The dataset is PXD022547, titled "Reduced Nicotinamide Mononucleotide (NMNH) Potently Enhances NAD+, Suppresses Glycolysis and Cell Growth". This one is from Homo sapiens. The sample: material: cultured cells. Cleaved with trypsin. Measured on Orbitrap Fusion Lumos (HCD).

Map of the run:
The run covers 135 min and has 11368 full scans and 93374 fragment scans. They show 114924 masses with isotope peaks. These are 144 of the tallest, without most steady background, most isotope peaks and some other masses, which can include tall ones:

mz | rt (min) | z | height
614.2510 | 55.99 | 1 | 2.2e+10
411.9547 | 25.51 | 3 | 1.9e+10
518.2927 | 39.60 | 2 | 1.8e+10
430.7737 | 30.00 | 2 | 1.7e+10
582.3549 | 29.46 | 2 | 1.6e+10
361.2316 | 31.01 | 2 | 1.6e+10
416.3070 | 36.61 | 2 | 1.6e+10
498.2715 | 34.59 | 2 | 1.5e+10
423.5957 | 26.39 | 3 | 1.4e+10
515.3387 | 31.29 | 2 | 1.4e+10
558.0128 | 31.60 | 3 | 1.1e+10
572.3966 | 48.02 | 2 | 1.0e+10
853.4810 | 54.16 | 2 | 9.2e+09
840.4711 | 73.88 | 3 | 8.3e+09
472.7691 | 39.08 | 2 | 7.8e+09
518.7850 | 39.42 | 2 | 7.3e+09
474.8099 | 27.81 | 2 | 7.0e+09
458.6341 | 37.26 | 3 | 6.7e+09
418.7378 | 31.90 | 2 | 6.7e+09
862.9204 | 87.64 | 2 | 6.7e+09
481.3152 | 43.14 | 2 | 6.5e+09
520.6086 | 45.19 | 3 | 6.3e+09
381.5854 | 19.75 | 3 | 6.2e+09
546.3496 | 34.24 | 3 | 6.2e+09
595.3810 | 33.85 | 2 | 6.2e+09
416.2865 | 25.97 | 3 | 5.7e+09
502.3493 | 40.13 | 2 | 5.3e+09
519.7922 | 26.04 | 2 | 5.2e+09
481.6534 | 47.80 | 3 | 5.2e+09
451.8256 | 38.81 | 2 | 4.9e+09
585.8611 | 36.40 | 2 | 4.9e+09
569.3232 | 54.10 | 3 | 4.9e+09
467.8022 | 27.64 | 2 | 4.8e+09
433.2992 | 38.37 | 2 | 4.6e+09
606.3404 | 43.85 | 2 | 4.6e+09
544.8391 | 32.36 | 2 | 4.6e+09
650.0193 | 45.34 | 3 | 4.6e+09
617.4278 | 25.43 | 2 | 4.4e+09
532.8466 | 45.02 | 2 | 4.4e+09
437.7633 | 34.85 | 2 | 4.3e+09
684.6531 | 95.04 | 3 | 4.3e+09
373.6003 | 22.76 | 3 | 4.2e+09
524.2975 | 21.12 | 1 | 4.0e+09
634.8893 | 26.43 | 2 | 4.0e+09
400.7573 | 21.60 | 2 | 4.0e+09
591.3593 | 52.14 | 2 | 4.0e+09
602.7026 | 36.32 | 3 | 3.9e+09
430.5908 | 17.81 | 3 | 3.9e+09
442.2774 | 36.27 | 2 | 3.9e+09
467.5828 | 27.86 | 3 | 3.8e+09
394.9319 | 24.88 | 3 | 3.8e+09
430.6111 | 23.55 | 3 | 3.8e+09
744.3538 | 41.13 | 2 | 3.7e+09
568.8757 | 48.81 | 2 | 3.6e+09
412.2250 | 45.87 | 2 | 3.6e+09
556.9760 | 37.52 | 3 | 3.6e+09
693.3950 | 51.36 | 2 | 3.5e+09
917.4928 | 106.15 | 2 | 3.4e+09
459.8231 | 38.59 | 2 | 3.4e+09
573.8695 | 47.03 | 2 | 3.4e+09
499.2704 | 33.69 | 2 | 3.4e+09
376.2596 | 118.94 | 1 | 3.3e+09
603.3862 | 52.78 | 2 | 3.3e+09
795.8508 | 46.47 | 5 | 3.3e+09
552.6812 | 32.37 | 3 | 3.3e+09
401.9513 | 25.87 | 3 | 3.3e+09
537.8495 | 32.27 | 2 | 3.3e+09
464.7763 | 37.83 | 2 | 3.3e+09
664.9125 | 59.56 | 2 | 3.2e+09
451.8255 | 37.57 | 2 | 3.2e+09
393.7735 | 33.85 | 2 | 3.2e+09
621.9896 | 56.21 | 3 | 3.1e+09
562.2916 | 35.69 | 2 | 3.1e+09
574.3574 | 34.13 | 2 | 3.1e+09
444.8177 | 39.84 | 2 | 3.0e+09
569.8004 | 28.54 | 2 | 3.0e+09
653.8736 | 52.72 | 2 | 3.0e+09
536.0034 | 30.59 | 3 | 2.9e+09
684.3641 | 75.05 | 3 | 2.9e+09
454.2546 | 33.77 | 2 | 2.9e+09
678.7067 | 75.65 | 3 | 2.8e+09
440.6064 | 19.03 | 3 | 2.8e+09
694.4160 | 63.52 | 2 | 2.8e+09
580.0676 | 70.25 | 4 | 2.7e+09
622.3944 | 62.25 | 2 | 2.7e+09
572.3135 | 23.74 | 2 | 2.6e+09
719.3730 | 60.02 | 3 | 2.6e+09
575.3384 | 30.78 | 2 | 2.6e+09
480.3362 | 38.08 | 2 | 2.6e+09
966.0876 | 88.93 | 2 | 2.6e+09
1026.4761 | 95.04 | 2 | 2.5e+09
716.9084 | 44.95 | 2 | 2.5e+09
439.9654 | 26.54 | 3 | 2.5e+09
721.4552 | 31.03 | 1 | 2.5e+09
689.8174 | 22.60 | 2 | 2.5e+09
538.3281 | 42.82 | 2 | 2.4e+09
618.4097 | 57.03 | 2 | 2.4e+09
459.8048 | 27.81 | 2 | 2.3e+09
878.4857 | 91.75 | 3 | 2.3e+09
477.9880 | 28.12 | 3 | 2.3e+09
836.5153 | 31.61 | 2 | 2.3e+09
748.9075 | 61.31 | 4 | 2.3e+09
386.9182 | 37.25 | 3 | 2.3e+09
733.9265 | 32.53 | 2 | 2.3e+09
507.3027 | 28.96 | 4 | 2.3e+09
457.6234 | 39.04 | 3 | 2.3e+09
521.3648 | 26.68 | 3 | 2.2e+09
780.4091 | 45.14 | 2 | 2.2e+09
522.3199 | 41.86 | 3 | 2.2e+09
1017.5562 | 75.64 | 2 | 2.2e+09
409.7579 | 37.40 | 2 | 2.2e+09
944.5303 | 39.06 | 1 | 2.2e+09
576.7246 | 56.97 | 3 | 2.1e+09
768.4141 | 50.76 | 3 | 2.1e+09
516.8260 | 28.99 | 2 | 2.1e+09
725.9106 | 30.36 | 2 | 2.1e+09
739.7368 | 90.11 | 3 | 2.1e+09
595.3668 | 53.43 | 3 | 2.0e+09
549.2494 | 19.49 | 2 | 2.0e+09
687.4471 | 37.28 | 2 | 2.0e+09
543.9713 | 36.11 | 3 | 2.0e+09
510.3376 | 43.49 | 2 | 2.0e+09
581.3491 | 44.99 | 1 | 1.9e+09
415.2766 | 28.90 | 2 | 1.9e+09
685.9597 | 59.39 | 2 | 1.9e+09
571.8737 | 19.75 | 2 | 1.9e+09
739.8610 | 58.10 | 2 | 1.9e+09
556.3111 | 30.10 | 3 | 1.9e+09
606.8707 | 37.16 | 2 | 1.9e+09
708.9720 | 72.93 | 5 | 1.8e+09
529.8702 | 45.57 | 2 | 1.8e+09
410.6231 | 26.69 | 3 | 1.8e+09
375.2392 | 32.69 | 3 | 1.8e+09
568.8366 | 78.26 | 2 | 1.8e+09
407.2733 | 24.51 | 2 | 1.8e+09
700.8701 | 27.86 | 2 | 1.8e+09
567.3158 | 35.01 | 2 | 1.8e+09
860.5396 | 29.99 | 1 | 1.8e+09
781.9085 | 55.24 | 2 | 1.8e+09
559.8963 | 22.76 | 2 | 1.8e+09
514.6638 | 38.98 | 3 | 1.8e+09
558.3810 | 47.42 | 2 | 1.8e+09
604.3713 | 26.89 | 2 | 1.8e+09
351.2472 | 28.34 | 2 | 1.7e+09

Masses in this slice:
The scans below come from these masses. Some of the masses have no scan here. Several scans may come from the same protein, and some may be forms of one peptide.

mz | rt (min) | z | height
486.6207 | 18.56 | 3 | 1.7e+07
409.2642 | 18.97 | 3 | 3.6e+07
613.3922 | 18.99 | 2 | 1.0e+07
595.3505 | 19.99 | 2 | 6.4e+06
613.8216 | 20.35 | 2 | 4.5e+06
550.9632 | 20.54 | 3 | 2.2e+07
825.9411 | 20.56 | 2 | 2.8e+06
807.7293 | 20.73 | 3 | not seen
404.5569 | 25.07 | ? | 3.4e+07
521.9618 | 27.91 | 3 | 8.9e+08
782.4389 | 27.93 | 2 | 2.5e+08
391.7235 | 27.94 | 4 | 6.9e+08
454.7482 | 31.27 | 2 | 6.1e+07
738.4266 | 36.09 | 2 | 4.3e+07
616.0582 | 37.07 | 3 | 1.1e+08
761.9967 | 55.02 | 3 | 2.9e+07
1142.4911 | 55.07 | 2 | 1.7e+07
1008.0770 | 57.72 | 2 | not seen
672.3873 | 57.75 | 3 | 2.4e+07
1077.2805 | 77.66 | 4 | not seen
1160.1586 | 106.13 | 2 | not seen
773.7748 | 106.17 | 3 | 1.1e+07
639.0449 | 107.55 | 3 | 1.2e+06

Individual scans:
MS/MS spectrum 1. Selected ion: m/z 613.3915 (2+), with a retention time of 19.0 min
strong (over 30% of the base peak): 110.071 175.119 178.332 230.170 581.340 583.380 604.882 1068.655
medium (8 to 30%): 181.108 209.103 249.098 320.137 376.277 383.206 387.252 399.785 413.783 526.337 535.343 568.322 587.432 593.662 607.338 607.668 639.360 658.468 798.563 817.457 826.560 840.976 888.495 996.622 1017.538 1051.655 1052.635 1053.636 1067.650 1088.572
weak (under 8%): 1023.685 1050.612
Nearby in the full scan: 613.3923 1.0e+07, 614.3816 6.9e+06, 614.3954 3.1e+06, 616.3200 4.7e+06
Candidates, best first: {"(+229.16)-K(+229.16)APAPQR": "85%", "other": "15%"}
Ions assigned: 175.119 [y1]; 230.170 [whole tag]; 383.206 [y3-NH3]; 413.783 [b4(2+)]; 526.337 [b6(2+)]; 568.322 [y5]; 587.432 [b1]; 604.882 [p-NH3(2+)]; 639.360 [y6]; 658.468 [b2]; 798.563 [a4]; 826.560 [b4]; 1051.655 [b6]

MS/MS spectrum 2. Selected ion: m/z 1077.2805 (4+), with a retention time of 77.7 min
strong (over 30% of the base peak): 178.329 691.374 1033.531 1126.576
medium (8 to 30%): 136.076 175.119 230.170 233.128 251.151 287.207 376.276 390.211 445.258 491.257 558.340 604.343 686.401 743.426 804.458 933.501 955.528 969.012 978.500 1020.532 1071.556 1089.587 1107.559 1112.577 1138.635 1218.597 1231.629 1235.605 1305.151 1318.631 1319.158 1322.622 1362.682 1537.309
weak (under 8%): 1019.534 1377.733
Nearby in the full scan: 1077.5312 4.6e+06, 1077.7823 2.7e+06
Candidates, best first: {"(+229.16)-SQLQGPSSSEYWK(+229.16)EWPSAESPYSQSSELSLTGASR picked at isotope +1": "99%"}
Ions assigned: 136.076 [immonium Y]; 175.119 [y1]; 230.170 [whole tag]; 390.211 [y4]; 445.258 [b2]; 491.257 [y5]; 558.340 [b3]; 604.343 [y6]; 686.401 [b4]; 691.374 [y7]; 743.426 [b5]; 804.458 [y8]; 933.501 [y9]; 969.012 [b13(2+)]; 1020.532 [y10]; 1033.531 [b14(2+)]; 1107.559 [y11]; 1126.576 [b15(2+)]; 1218.597 [b17(2+)]; 1235.605 [y12]

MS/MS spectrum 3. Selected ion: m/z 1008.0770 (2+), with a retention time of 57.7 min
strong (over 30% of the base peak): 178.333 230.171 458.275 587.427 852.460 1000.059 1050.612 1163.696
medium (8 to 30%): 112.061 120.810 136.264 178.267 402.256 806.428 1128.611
Candidates, best first: {"(+229.16)-K(+229.16)NWYLPAPEVSPR": "90%"}
Ions assigned: 230.171 [whole tag]; 458.275 [y4]; 587.427 [b1]; 852.460 [y8]; 1050.612 [b4]; 1128.611 [y10]; 1163.696 [b5]

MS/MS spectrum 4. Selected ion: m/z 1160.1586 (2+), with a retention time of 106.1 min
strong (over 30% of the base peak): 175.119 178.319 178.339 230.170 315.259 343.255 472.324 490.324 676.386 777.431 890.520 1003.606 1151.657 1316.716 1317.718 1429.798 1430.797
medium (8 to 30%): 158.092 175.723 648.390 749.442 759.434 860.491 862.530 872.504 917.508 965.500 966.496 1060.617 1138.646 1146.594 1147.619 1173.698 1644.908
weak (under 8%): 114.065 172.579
Candidates, best first: {"(+229.16)-LFGETILGLTQGSVSDLLAR": "99%"}
Ions assigned: 158.092 [y1-NH3]; 175.119 [y1]; 230.170 [whole tag]; 315.259 [a1]; 343.255 [b1]; 472.324 [y4]; 490.324 [b2]; 648.390 [a4]; 676.386 [b4]; 749.442 [a5]; 759.434 [b5-H2O]; 777.431 [b5]; 860.491 [y8]; 872.504 [b6-H2O]; 890.520 [b6]; 917.508 [y9]; 1003.606 [b7]; 1060.617 [b8]; 1146.594 [y11]; 1151.657 [p-NH3(2+)]; 1173.698 [b9]; 1316.716 [y13]; 1317.718 [y13+i]; 1429.798 [y14]; 1430.797 [y14+i]

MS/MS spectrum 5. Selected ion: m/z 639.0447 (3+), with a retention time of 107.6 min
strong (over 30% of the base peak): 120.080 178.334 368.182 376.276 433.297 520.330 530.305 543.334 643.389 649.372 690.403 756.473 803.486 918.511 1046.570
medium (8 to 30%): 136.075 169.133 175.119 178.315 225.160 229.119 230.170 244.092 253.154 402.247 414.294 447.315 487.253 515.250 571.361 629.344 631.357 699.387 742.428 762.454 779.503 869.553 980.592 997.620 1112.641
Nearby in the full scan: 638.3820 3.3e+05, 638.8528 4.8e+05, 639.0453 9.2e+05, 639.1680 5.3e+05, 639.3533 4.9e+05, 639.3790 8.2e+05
Candidates, best first: {"(+229.16)-ALEFLDQLLLQNIR": "99%"}
Ions assigned: 120.080 [immonium F]; 175.119 [y1]; 229.119 [internal-LD]; 230.170 [whole tag]; 244.092 [internal-DQ]; 402.247 [y3]; 414.294 [b2]; 530.305 [y4]; 543.334 [b3]; 643.389 [y5]; 690.403 [b4]; 756.473 [y6]; 803.486 [b5]; 869.553 [y7]; 918.511 [b6]; 980.592 [y8-NH3]; 997.620 [y8]; 1046.570 [b7]; 1112.641 [y9]

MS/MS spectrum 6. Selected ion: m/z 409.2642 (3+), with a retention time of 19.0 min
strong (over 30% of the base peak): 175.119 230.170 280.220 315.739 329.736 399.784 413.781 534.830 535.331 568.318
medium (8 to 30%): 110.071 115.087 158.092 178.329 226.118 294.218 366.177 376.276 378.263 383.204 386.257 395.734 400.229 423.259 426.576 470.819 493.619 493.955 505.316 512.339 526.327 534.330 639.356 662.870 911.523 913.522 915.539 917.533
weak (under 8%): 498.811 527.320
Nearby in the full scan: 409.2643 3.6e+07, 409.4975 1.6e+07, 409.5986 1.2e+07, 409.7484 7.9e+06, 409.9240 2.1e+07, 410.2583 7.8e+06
The same neutral mass as scan 1, in a different charge state and at about the same time. Shared peaks include scan 1's b4(2+), y1, y5 and y6.
Candidates, best first: {"(+229.16)-K(+229.16)APAPQR": "99%"}
Ions assigned: 158.092 [y1-NH3]; 175.119 [y1]; 230.170 [whole tag]; 294.218 [b1(2+)]; 329.736 [b2(2+)]; 378.263 [b3(2+)]; 383.204 [y3-NH3]; 400.229 [y3]; 413.781 [b4(2+)]; 568.318 [y5]; 639.356 [y6]

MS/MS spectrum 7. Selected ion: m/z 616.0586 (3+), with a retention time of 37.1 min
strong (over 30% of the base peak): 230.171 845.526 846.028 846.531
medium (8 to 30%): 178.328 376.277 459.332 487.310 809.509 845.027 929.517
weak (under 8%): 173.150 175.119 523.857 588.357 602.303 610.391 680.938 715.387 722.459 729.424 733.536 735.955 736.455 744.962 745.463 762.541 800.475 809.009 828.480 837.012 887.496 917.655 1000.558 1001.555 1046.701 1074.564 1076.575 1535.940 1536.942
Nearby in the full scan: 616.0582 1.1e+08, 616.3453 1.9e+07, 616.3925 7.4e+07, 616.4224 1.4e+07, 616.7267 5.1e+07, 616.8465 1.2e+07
Candidates, best first: {"(+229.16)-EALVSAAK(+229.16)LEK(+229.16)": "45%", "other": "55%"}
Ions assigned: 230.171 [whole tag]; 376.277 [y1]; 487.310 [y2-H2O]; 523.857 [y5(2+)]; 610.391 [p-NH3(3+)]; 735.955 [b10(2+)]; 800.475 [b6]; 1046.701 [y5]

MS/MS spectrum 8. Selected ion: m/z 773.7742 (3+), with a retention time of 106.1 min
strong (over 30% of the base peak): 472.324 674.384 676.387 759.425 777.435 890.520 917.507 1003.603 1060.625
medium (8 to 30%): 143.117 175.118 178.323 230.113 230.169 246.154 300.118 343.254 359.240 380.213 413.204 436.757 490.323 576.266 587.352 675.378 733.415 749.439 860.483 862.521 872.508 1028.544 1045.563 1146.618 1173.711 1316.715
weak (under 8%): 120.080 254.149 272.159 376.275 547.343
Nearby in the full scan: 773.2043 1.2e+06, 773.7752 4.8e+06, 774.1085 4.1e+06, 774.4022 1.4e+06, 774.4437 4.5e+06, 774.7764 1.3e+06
Same neutral mass as scan 4, in a different charge state and at about the same time. Shared peaks include scan 4's b8, b9, y1, y4, y8, y9, y11 and y13.
Candidates, best first: {"(+229.16)-LFGETILGLTQGSVSDLLAR": "99%"}
Ions assigned: 120.080 [immonium F]; 175.118 [y1]; 230.113 [internal-TQ]; 230.169 [whole tag]; 246.154 [y2]; 254.149 [internal-GLT-H2O]; 272.159 [internal-GLT]; 343.254 [b1]; 359.240 [y3]; 472.324 [y4]; 490.323 [b2]; 547.343 [b3]; 587.352 [y5]; 674.384 [y6]; 676.387 [b4]; 749.439 [a5]; 759.425 [b5-H2O]; 777.435 [b5]; 860.483 [y8]; 862.521 [a6]; 872.508 [b6-H2O]; 890.520 [b6]; 917.507 [y9]; 1003.603 [b7]; 1028.544 [y10-NH3]; 1045.563 [y10]; 1060.625 [b8]; 1146.618 [y11]; 1173.711 [b9]; 1316.715 [y13]

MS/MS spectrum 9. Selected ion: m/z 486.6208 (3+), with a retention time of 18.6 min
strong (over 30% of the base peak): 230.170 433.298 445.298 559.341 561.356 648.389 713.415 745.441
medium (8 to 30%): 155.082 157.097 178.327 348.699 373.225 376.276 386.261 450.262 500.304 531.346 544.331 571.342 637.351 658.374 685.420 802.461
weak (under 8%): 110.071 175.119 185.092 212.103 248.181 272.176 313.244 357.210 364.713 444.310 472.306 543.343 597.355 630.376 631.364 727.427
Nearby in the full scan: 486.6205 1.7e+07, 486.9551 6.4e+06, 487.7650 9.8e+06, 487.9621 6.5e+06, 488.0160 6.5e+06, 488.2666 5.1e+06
Candidates, best first: {"SK(+229.16)NPGPSQGK(+229.16)": "99%"}
Ions assigned: 155.082 [internal-PG]; 157.097 [internal-PS-CO]; 185.092 [internal-PS]; 212.103 [internal-NP]; 230.170 [whole tag]; 348.699 [b5-NH3(2+)]; 357.210 [b5(2+)]; 364.713 [y5-NH3(2+)]; 373.225 [y5(2+)]; 376.276 [y1]; 433.298 [y2]; 444.310 [internal-K(+229.16)N-CO]; 445.298 [b2]; 450.262 [y7(2+)]; 472.306 [internal-K(+229.16)N]; 531.346 [a3]; 543.343 [y3-H2O]; 544.331 [y3-NH3]; 559.341 [b3]; 561.356 [y3]; 630.376 [y4-H2O]; 631.364 [y4-NH3]; 648.389 [y4]; 685.420 [a5]; 713.415 [b5]; 727.427 [y5-H2O]; 745.441 [y5]; 802.461 [y6]

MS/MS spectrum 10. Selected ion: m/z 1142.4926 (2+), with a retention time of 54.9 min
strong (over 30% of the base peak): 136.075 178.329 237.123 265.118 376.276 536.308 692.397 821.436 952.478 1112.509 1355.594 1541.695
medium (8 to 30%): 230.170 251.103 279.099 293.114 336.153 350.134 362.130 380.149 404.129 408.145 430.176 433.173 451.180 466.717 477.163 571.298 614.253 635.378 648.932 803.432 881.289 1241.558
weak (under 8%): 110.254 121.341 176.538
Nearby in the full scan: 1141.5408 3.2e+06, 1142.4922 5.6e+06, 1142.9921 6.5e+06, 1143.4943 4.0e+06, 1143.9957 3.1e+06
Candidates, best first: {"TYADYESVNEC(+57.02)MEGVC(+57.02)K(+229.16)": "99%"}
Ions assigned: 136.075 [immonium Y]; 230.170 [whole tag]; 237.123 [a2]; 251.103 [internal-DY-CO]; 265.118 [b2]; 279.099 [internal-DY]; 293.114 [internal-YE]; 336.153 [b3]; 350.134 [internal-YAD]; 376.276 [y1]; 433.173 [b4-H2O]; 451.180 [b4]; 536.308 [y2]; 614.253 [b5]; 635.378 [y3]; 692.397 [y4]; 803.432 [y5-H2O]; 821.436 [y5]; 952.478 [y6]; 1112.509 [y7]; 1241.558 [y8]; 1355.594 [y9]; 1541.695 [y11]

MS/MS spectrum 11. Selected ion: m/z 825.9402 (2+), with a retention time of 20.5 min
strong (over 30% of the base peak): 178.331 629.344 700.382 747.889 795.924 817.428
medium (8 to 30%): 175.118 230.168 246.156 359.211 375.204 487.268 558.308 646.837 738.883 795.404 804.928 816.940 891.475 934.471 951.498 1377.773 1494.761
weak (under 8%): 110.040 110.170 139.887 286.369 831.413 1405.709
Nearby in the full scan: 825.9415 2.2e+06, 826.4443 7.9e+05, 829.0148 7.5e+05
Candidates, best first: {"(+229.16)-EGAAAAPPPEREAR": "99%"}
Ions assigned: 175.118 [y1]; 230.168 [whole tag]; 246.156 [y2]; 359.211 [b1]; 487.268 [b3]; 558.308 [b4]; 629.344 [b5]; 646.837 [y13(2+)]; 700.382 [b6]; 738.883 [b13(2+)]; 816.940 [p-H2O(2+)]; 817.428 [p-NH3(2+)]; 934.471 [y8-NH3]; 951.498 [y8]; 1405.709 [b12]

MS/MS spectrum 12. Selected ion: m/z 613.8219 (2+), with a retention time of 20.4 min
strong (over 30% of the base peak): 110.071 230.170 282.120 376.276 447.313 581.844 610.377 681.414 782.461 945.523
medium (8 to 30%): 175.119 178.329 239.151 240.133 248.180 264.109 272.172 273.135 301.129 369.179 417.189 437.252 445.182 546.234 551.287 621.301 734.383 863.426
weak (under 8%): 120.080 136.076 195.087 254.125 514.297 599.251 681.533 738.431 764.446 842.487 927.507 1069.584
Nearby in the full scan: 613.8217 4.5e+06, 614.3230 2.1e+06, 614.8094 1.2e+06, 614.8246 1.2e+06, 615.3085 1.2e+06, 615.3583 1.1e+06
Candidates, best first: {"SGHYTAYAK(+229.16)": "99%"}
Ions assigned: 110.071 [immonium H]; 136.076 [immonium Y]; 195.087 [internal-GH]; 230.170 [whole tag]; 254.125 [a3]; 264.109 [b3-H2O]; 273.135 [internal-HY-CO]; 282.120 [b3]; 301.129 [internal-HY]; 376.276 [y1]; 417.189 [a4]; 445.182 [b4]; 447.313 [y2]; 546.234 [b5]; 610.377 [y3]; 681.414 [y4]; 764.446 [y5-H2O]; 782.461 [y5]; 927.507 [y6-H2O]; 945.523 [y6]

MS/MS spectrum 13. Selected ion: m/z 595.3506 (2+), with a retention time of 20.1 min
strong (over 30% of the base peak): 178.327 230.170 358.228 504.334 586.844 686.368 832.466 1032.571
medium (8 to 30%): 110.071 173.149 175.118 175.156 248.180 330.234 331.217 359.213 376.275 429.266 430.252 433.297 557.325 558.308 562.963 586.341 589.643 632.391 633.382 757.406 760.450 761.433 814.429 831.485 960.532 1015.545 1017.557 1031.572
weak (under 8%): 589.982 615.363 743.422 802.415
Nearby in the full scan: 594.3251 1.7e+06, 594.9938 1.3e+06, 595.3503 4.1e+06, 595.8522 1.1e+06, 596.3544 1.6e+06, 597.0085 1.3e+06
Candidates, best first: {"(+229.16)-Q(+0.98)AQQAGK(+229.16)": "80%", "(+229.16)-QAQ(+0.98)QAGK(+229.16)": "15%"}
The fragments leave the site open.
Ions assigned, taking the likeliest candidate: 230.170 [whole tag]; 331.217 [a1]; 359.213 [b1]; 376.275 [y1]; 430.252 [b2]; 433.297 [y2]; 504.334 [y3]; 558.308 [b3]; 586.341 [p-H2O(2+)]; 586.844 [p-NH3(2+)]; 615.363 [y4-NH3]; 632.391 [y4]; 686.368 [b4]; 743.422 [y5-NH3]; 757.406 [b5]; 760.450 [y5]; 814.429 [b6]; 831.485 [y6]

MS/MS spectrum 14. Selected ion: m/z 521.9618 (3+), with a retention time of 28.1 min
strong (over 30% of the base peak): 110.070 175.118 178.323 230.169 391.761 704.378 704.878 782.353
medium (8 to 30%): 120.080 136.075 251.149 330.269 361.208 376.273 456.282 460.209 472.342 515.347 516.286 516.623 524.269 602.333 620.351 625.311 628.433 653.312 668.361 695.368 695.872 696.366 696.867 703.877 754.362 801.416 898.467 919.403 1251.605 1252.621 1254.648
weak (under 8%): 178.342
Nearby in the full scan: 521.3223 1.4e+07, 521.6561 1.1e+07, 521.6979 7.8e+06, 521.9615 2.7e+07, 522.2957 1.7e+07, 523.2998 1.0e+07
Candidates, best first: {"(+229.16)-MYEEHLK(+229.16)R": "99%"}
Ions assigned: 110.070 [immonium H]; 136.075 [immonium Y]; 175.118 [y1]; 230.169 [whole tag]; 361.208 [b1]; 391.761 [y4(2+)]; 456.282 [y5(2+)]; 460.209 [b5(2+)]; 515.347 [y2-NH3]; 516.286 [p-NH3(3+)]; 516.623 [p-NH3(3+)+i]; 524.269 [b2]; 602.333 [y7(2+)]; 625.311 [a3]; 628.433 [y3-NH3]; 653.312 [b3]; 754.362 [a4]; 782.353 [b4]; 919.403 [b5]

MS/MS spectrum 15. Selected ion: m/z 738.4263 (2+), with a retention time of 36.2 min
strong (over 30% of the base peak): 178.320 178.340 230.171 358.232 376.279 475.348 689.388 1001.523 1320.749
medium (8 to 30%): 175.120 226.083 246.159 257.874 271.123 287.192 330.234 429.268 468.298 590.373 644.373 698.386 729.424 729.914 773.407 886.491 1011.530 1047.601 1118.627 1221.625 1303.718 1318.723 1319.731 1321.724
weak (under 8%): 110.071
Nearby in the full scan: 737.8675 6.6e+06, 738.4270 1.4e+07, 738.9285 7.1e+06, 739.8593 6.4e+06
Candidates, best first: {"(+229.16)-QASQELDVK(+229.16)": "99%"}
Ions assigned: 230.171 [whole tag]; 330.234 [a1]; 358.232 [b1]; 376.279 [y1]; 429.268 [b2]; 475.348 [y2]; 590.373 [y3]; 644.373 [b4]; 729.424 [p-H2O(2+)]; 729.914 [p-NH3(2+)]; 773.407 [b5]; 886.491 [b6]; 1001.523 [b7]; 1047.601 [y7]; 1118.627 [y8]

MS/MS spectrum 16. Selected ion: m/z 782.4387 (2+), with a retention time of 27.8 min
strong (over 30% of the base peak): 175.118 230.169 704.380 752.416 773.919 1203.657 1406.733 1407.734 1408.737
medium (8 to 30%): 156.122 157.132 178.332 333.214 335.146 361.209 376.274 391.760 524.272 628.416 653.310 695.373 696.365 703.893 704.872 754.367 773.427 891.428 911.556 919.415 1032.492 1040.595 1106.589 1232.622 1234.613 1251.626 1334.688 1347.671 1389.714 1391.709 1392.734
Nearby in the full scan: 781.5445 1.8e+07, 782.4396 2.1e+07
The same neutral mass as scan 14, at another charge and at about the same time. The peaks in common include that scan's b1, b2, b3, b5, y1 and y4(2+).
Candidates, best first: {"(+229.16)-MYEEHLK(+229.16)R": "99%"}
Ions assigned: 175.118 [y1]; 230.169 [whole tag]; 333.214 [a1]; 361.209 [b1]; 391.760 [y4(2+)]; 524.272 [b2]; 653.310 [b3]; 695.373 [b7(2+)]; 773.427 [p-H2O(2+)]; 773.919 [p-NH3(2+)]; 911.556 [y5]; 919.415 [b5]; 1032.492 [b6]; 1040.595 [y6]; 1203.657 [y7]

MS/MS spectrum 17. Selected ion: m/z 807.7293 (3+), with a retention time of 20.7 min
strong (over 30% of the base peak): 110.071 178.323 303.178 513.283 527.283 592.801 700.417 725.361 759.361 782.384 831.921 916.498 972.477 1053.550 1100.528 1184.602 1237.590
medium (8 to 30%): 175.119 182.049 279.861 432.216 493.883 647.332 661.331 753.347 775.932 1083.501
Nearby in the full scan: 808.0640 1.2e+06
Candidates, best first: {"(+229.16)-KQVDSEHMHQNVPTEEQR": "98%"}
Ions assigned: 110.071 [immonium H]; 175.119 [y1]; 303.178 [y2]; 432.216 [y3]; 527.283 [b7(2+)]; 592.801 [b8(2+)]; 661.331 [b9(2+)]; 700.417 [b4]; 725.361 [b10(2+)]; 753.347 [y12(2+)]; 759.361 [y6]; 782.384 [b11(2+)]; 831.921 [b12(2+)]; 916.498 [b6]; 972.477 [y8]; 1053.550 [b7]; 1083.501 [y9-NH3]; 1100.528 [y9]; 1184.602 [b8]; 1237.590 [y10]

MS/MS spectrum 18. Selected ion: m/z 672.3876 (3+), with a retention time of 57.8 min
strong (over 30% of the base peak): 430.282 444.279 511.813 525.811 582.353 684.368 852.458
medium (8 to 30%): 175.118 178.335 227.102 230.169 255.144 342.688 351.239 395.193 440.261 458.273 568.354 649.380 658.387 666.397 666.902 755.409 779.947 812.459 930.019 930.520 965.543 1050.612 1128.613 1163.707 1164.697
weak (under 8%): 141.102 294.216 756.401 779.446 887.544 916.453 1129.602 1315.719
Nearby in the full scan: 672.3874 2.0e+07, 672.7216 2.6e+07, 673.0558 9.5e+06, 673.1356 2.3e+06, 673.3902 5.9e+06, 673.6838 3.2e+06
Same neutral mass as scan 3, in a different charge state and at about the same time. The peaks in common include that scan's b4, b5, y4, y8 and y10.
Candidates, best first: {"(+229.16)-K(+229.16)NWYLPAPEVSPR": "99%"}
Ions assigned: 175.118 [y1]; 227.102 [internal-PE]; 230.169 [whole tag]; 255.144 [y2-NH3]; 294.216 [b1(2+)]; 342.688 [y6(2+)]; 351.239 [b2(2+)]; 395.193 [internal-PAPE]; 440.261 [y4-H2O]; 444.279 [b3(2+)]; 458.273 [y4]; 525.811 [b4(2+)]; 582.353 [b5(2+)]; 666.397 [b7(2+)]; 666.902 [b7(2+)+i]; 684.368 [y6]; 755.409 [y7]; 779.446 [b9(2+)]; 779.947 [b9(2+)+i]; 852.458 [y8]; 887.544 [b3]; 965.543 [y9]; 1050.612 [b4]; 1128.613 [y10]; 1163.707 [b5]

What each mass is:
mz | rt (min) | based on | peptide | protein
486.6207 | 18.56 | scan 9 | SK(+229.16)NPGPSQGK(+229.16) | ATRX
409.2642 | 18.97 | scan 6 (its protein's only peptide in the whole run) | (+229.16)-K(+229.16)APAPQR | XPC (rests on one peptide)
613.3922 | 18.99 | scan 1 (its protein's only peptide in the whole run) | (+229.16)-K(+229.16)APAPQR | XPC (rests on one peptide)
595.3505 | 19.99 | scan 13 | (+229.16)-Q(+0.98)AQQAGK(+229.16) (site uncertain) | ERH
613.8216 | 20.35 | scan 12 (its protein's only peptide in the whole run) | SGHYTAYAK(+229.16) | USP16 (rests on one peptide)
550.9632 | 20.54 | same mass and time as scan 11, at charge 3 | (+229.16)-EGAAAAPPPEREAR | ERMP1
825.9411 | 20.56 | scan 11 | (+229.16)-EGAAAAPPPEREAR | ERMP1
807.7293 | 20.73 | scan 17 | (+229.16)-KQVDSEHMHQNVPTEEQR | ATRX
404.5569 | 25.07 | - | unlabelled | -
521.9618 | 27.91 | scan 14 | (+229.16)-MYEEHLK(+229.16)R | ERH
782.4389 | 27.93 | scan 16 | (+229.16)-MYEEHLK(+229.16)R | ERH
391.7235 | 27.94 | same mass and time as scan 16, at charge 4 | (+229.16)-MYEEHLK(+229.16)R | ERH
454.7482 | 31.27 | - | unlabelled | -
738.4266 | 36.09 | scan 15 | (+229.16)-QASQELDVK(+229.16) | ATRX
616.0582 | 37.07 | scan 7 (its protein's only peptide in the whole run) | (+229.16)-EALVSAAK(+229.16)LEK(+229.16) (only a guess) | CCDC91, if the peptide is right (rests on one peptide)
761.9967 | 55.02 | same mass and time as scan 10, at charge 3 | TYADYESVNEC(+57.02)MEGVC(+57.02)K(+229.16) | ERH
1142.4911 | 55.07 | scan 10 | TYADYESVNEC(+57.02)MEGVC(+57.02)K(+229.16) | ERH
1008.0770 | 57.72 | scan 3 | (+229.16)-K(+229.16)NWYLPAPEVSPR | ERMP1
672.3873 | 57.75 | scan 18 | (+229.16)-K(+229.16)NWYLPAPEVSPR | ERMP1
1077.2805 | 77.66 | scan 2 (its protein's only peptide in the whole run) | (+229.16)-SQLQGPSSSEYWK(+229.16)EWPSAESPYSQSSELSLTGASR picked at isotope +1 | CUX1 (rests on one peptide)
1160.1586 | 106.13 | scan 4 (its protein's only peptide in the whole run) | (+229.16)-LFGETILGLTQGSVSDLLAR | CUX1 (rests on one peptide)
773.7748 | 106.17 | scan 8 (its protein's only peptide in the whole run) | (+229.16)-LFGETILGLTQGSVSDLLAR | CUX1 (rests on one peptide)
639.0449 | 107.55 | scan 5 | (+229.16)-ALEFLDQLLLQNIR | NCAPD3

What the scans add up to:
- Scans 2, 4 and 8: 2 peptides of Homeobox protein cut-like 1 (CUX1, P39880). These scans cover residues 868-902 and 1148-1167 of its 1505 residues.
- Scans 3, 11 and 18: 2 peptides of Endoplasmic reticulum metallopeptidase 1 (ERMP1, Q7Z2K6). These scans cover residues 21-34 and 758-770 of its 904 residues.
- Scans 9, 15 and 17: 3 peptides of Transcriptional regulator ATRX (ATRX, P46100). These scans cover residues 467-484, 2377-2385 and 2481-2490 of its 2492 residues.
- Scans 10, 13, 14 and 16: 3 peptides of Enhancer of rudimentary homolog (ERH, P84090). These scans cover residues 18-42 and 98-104 of its 104 residues.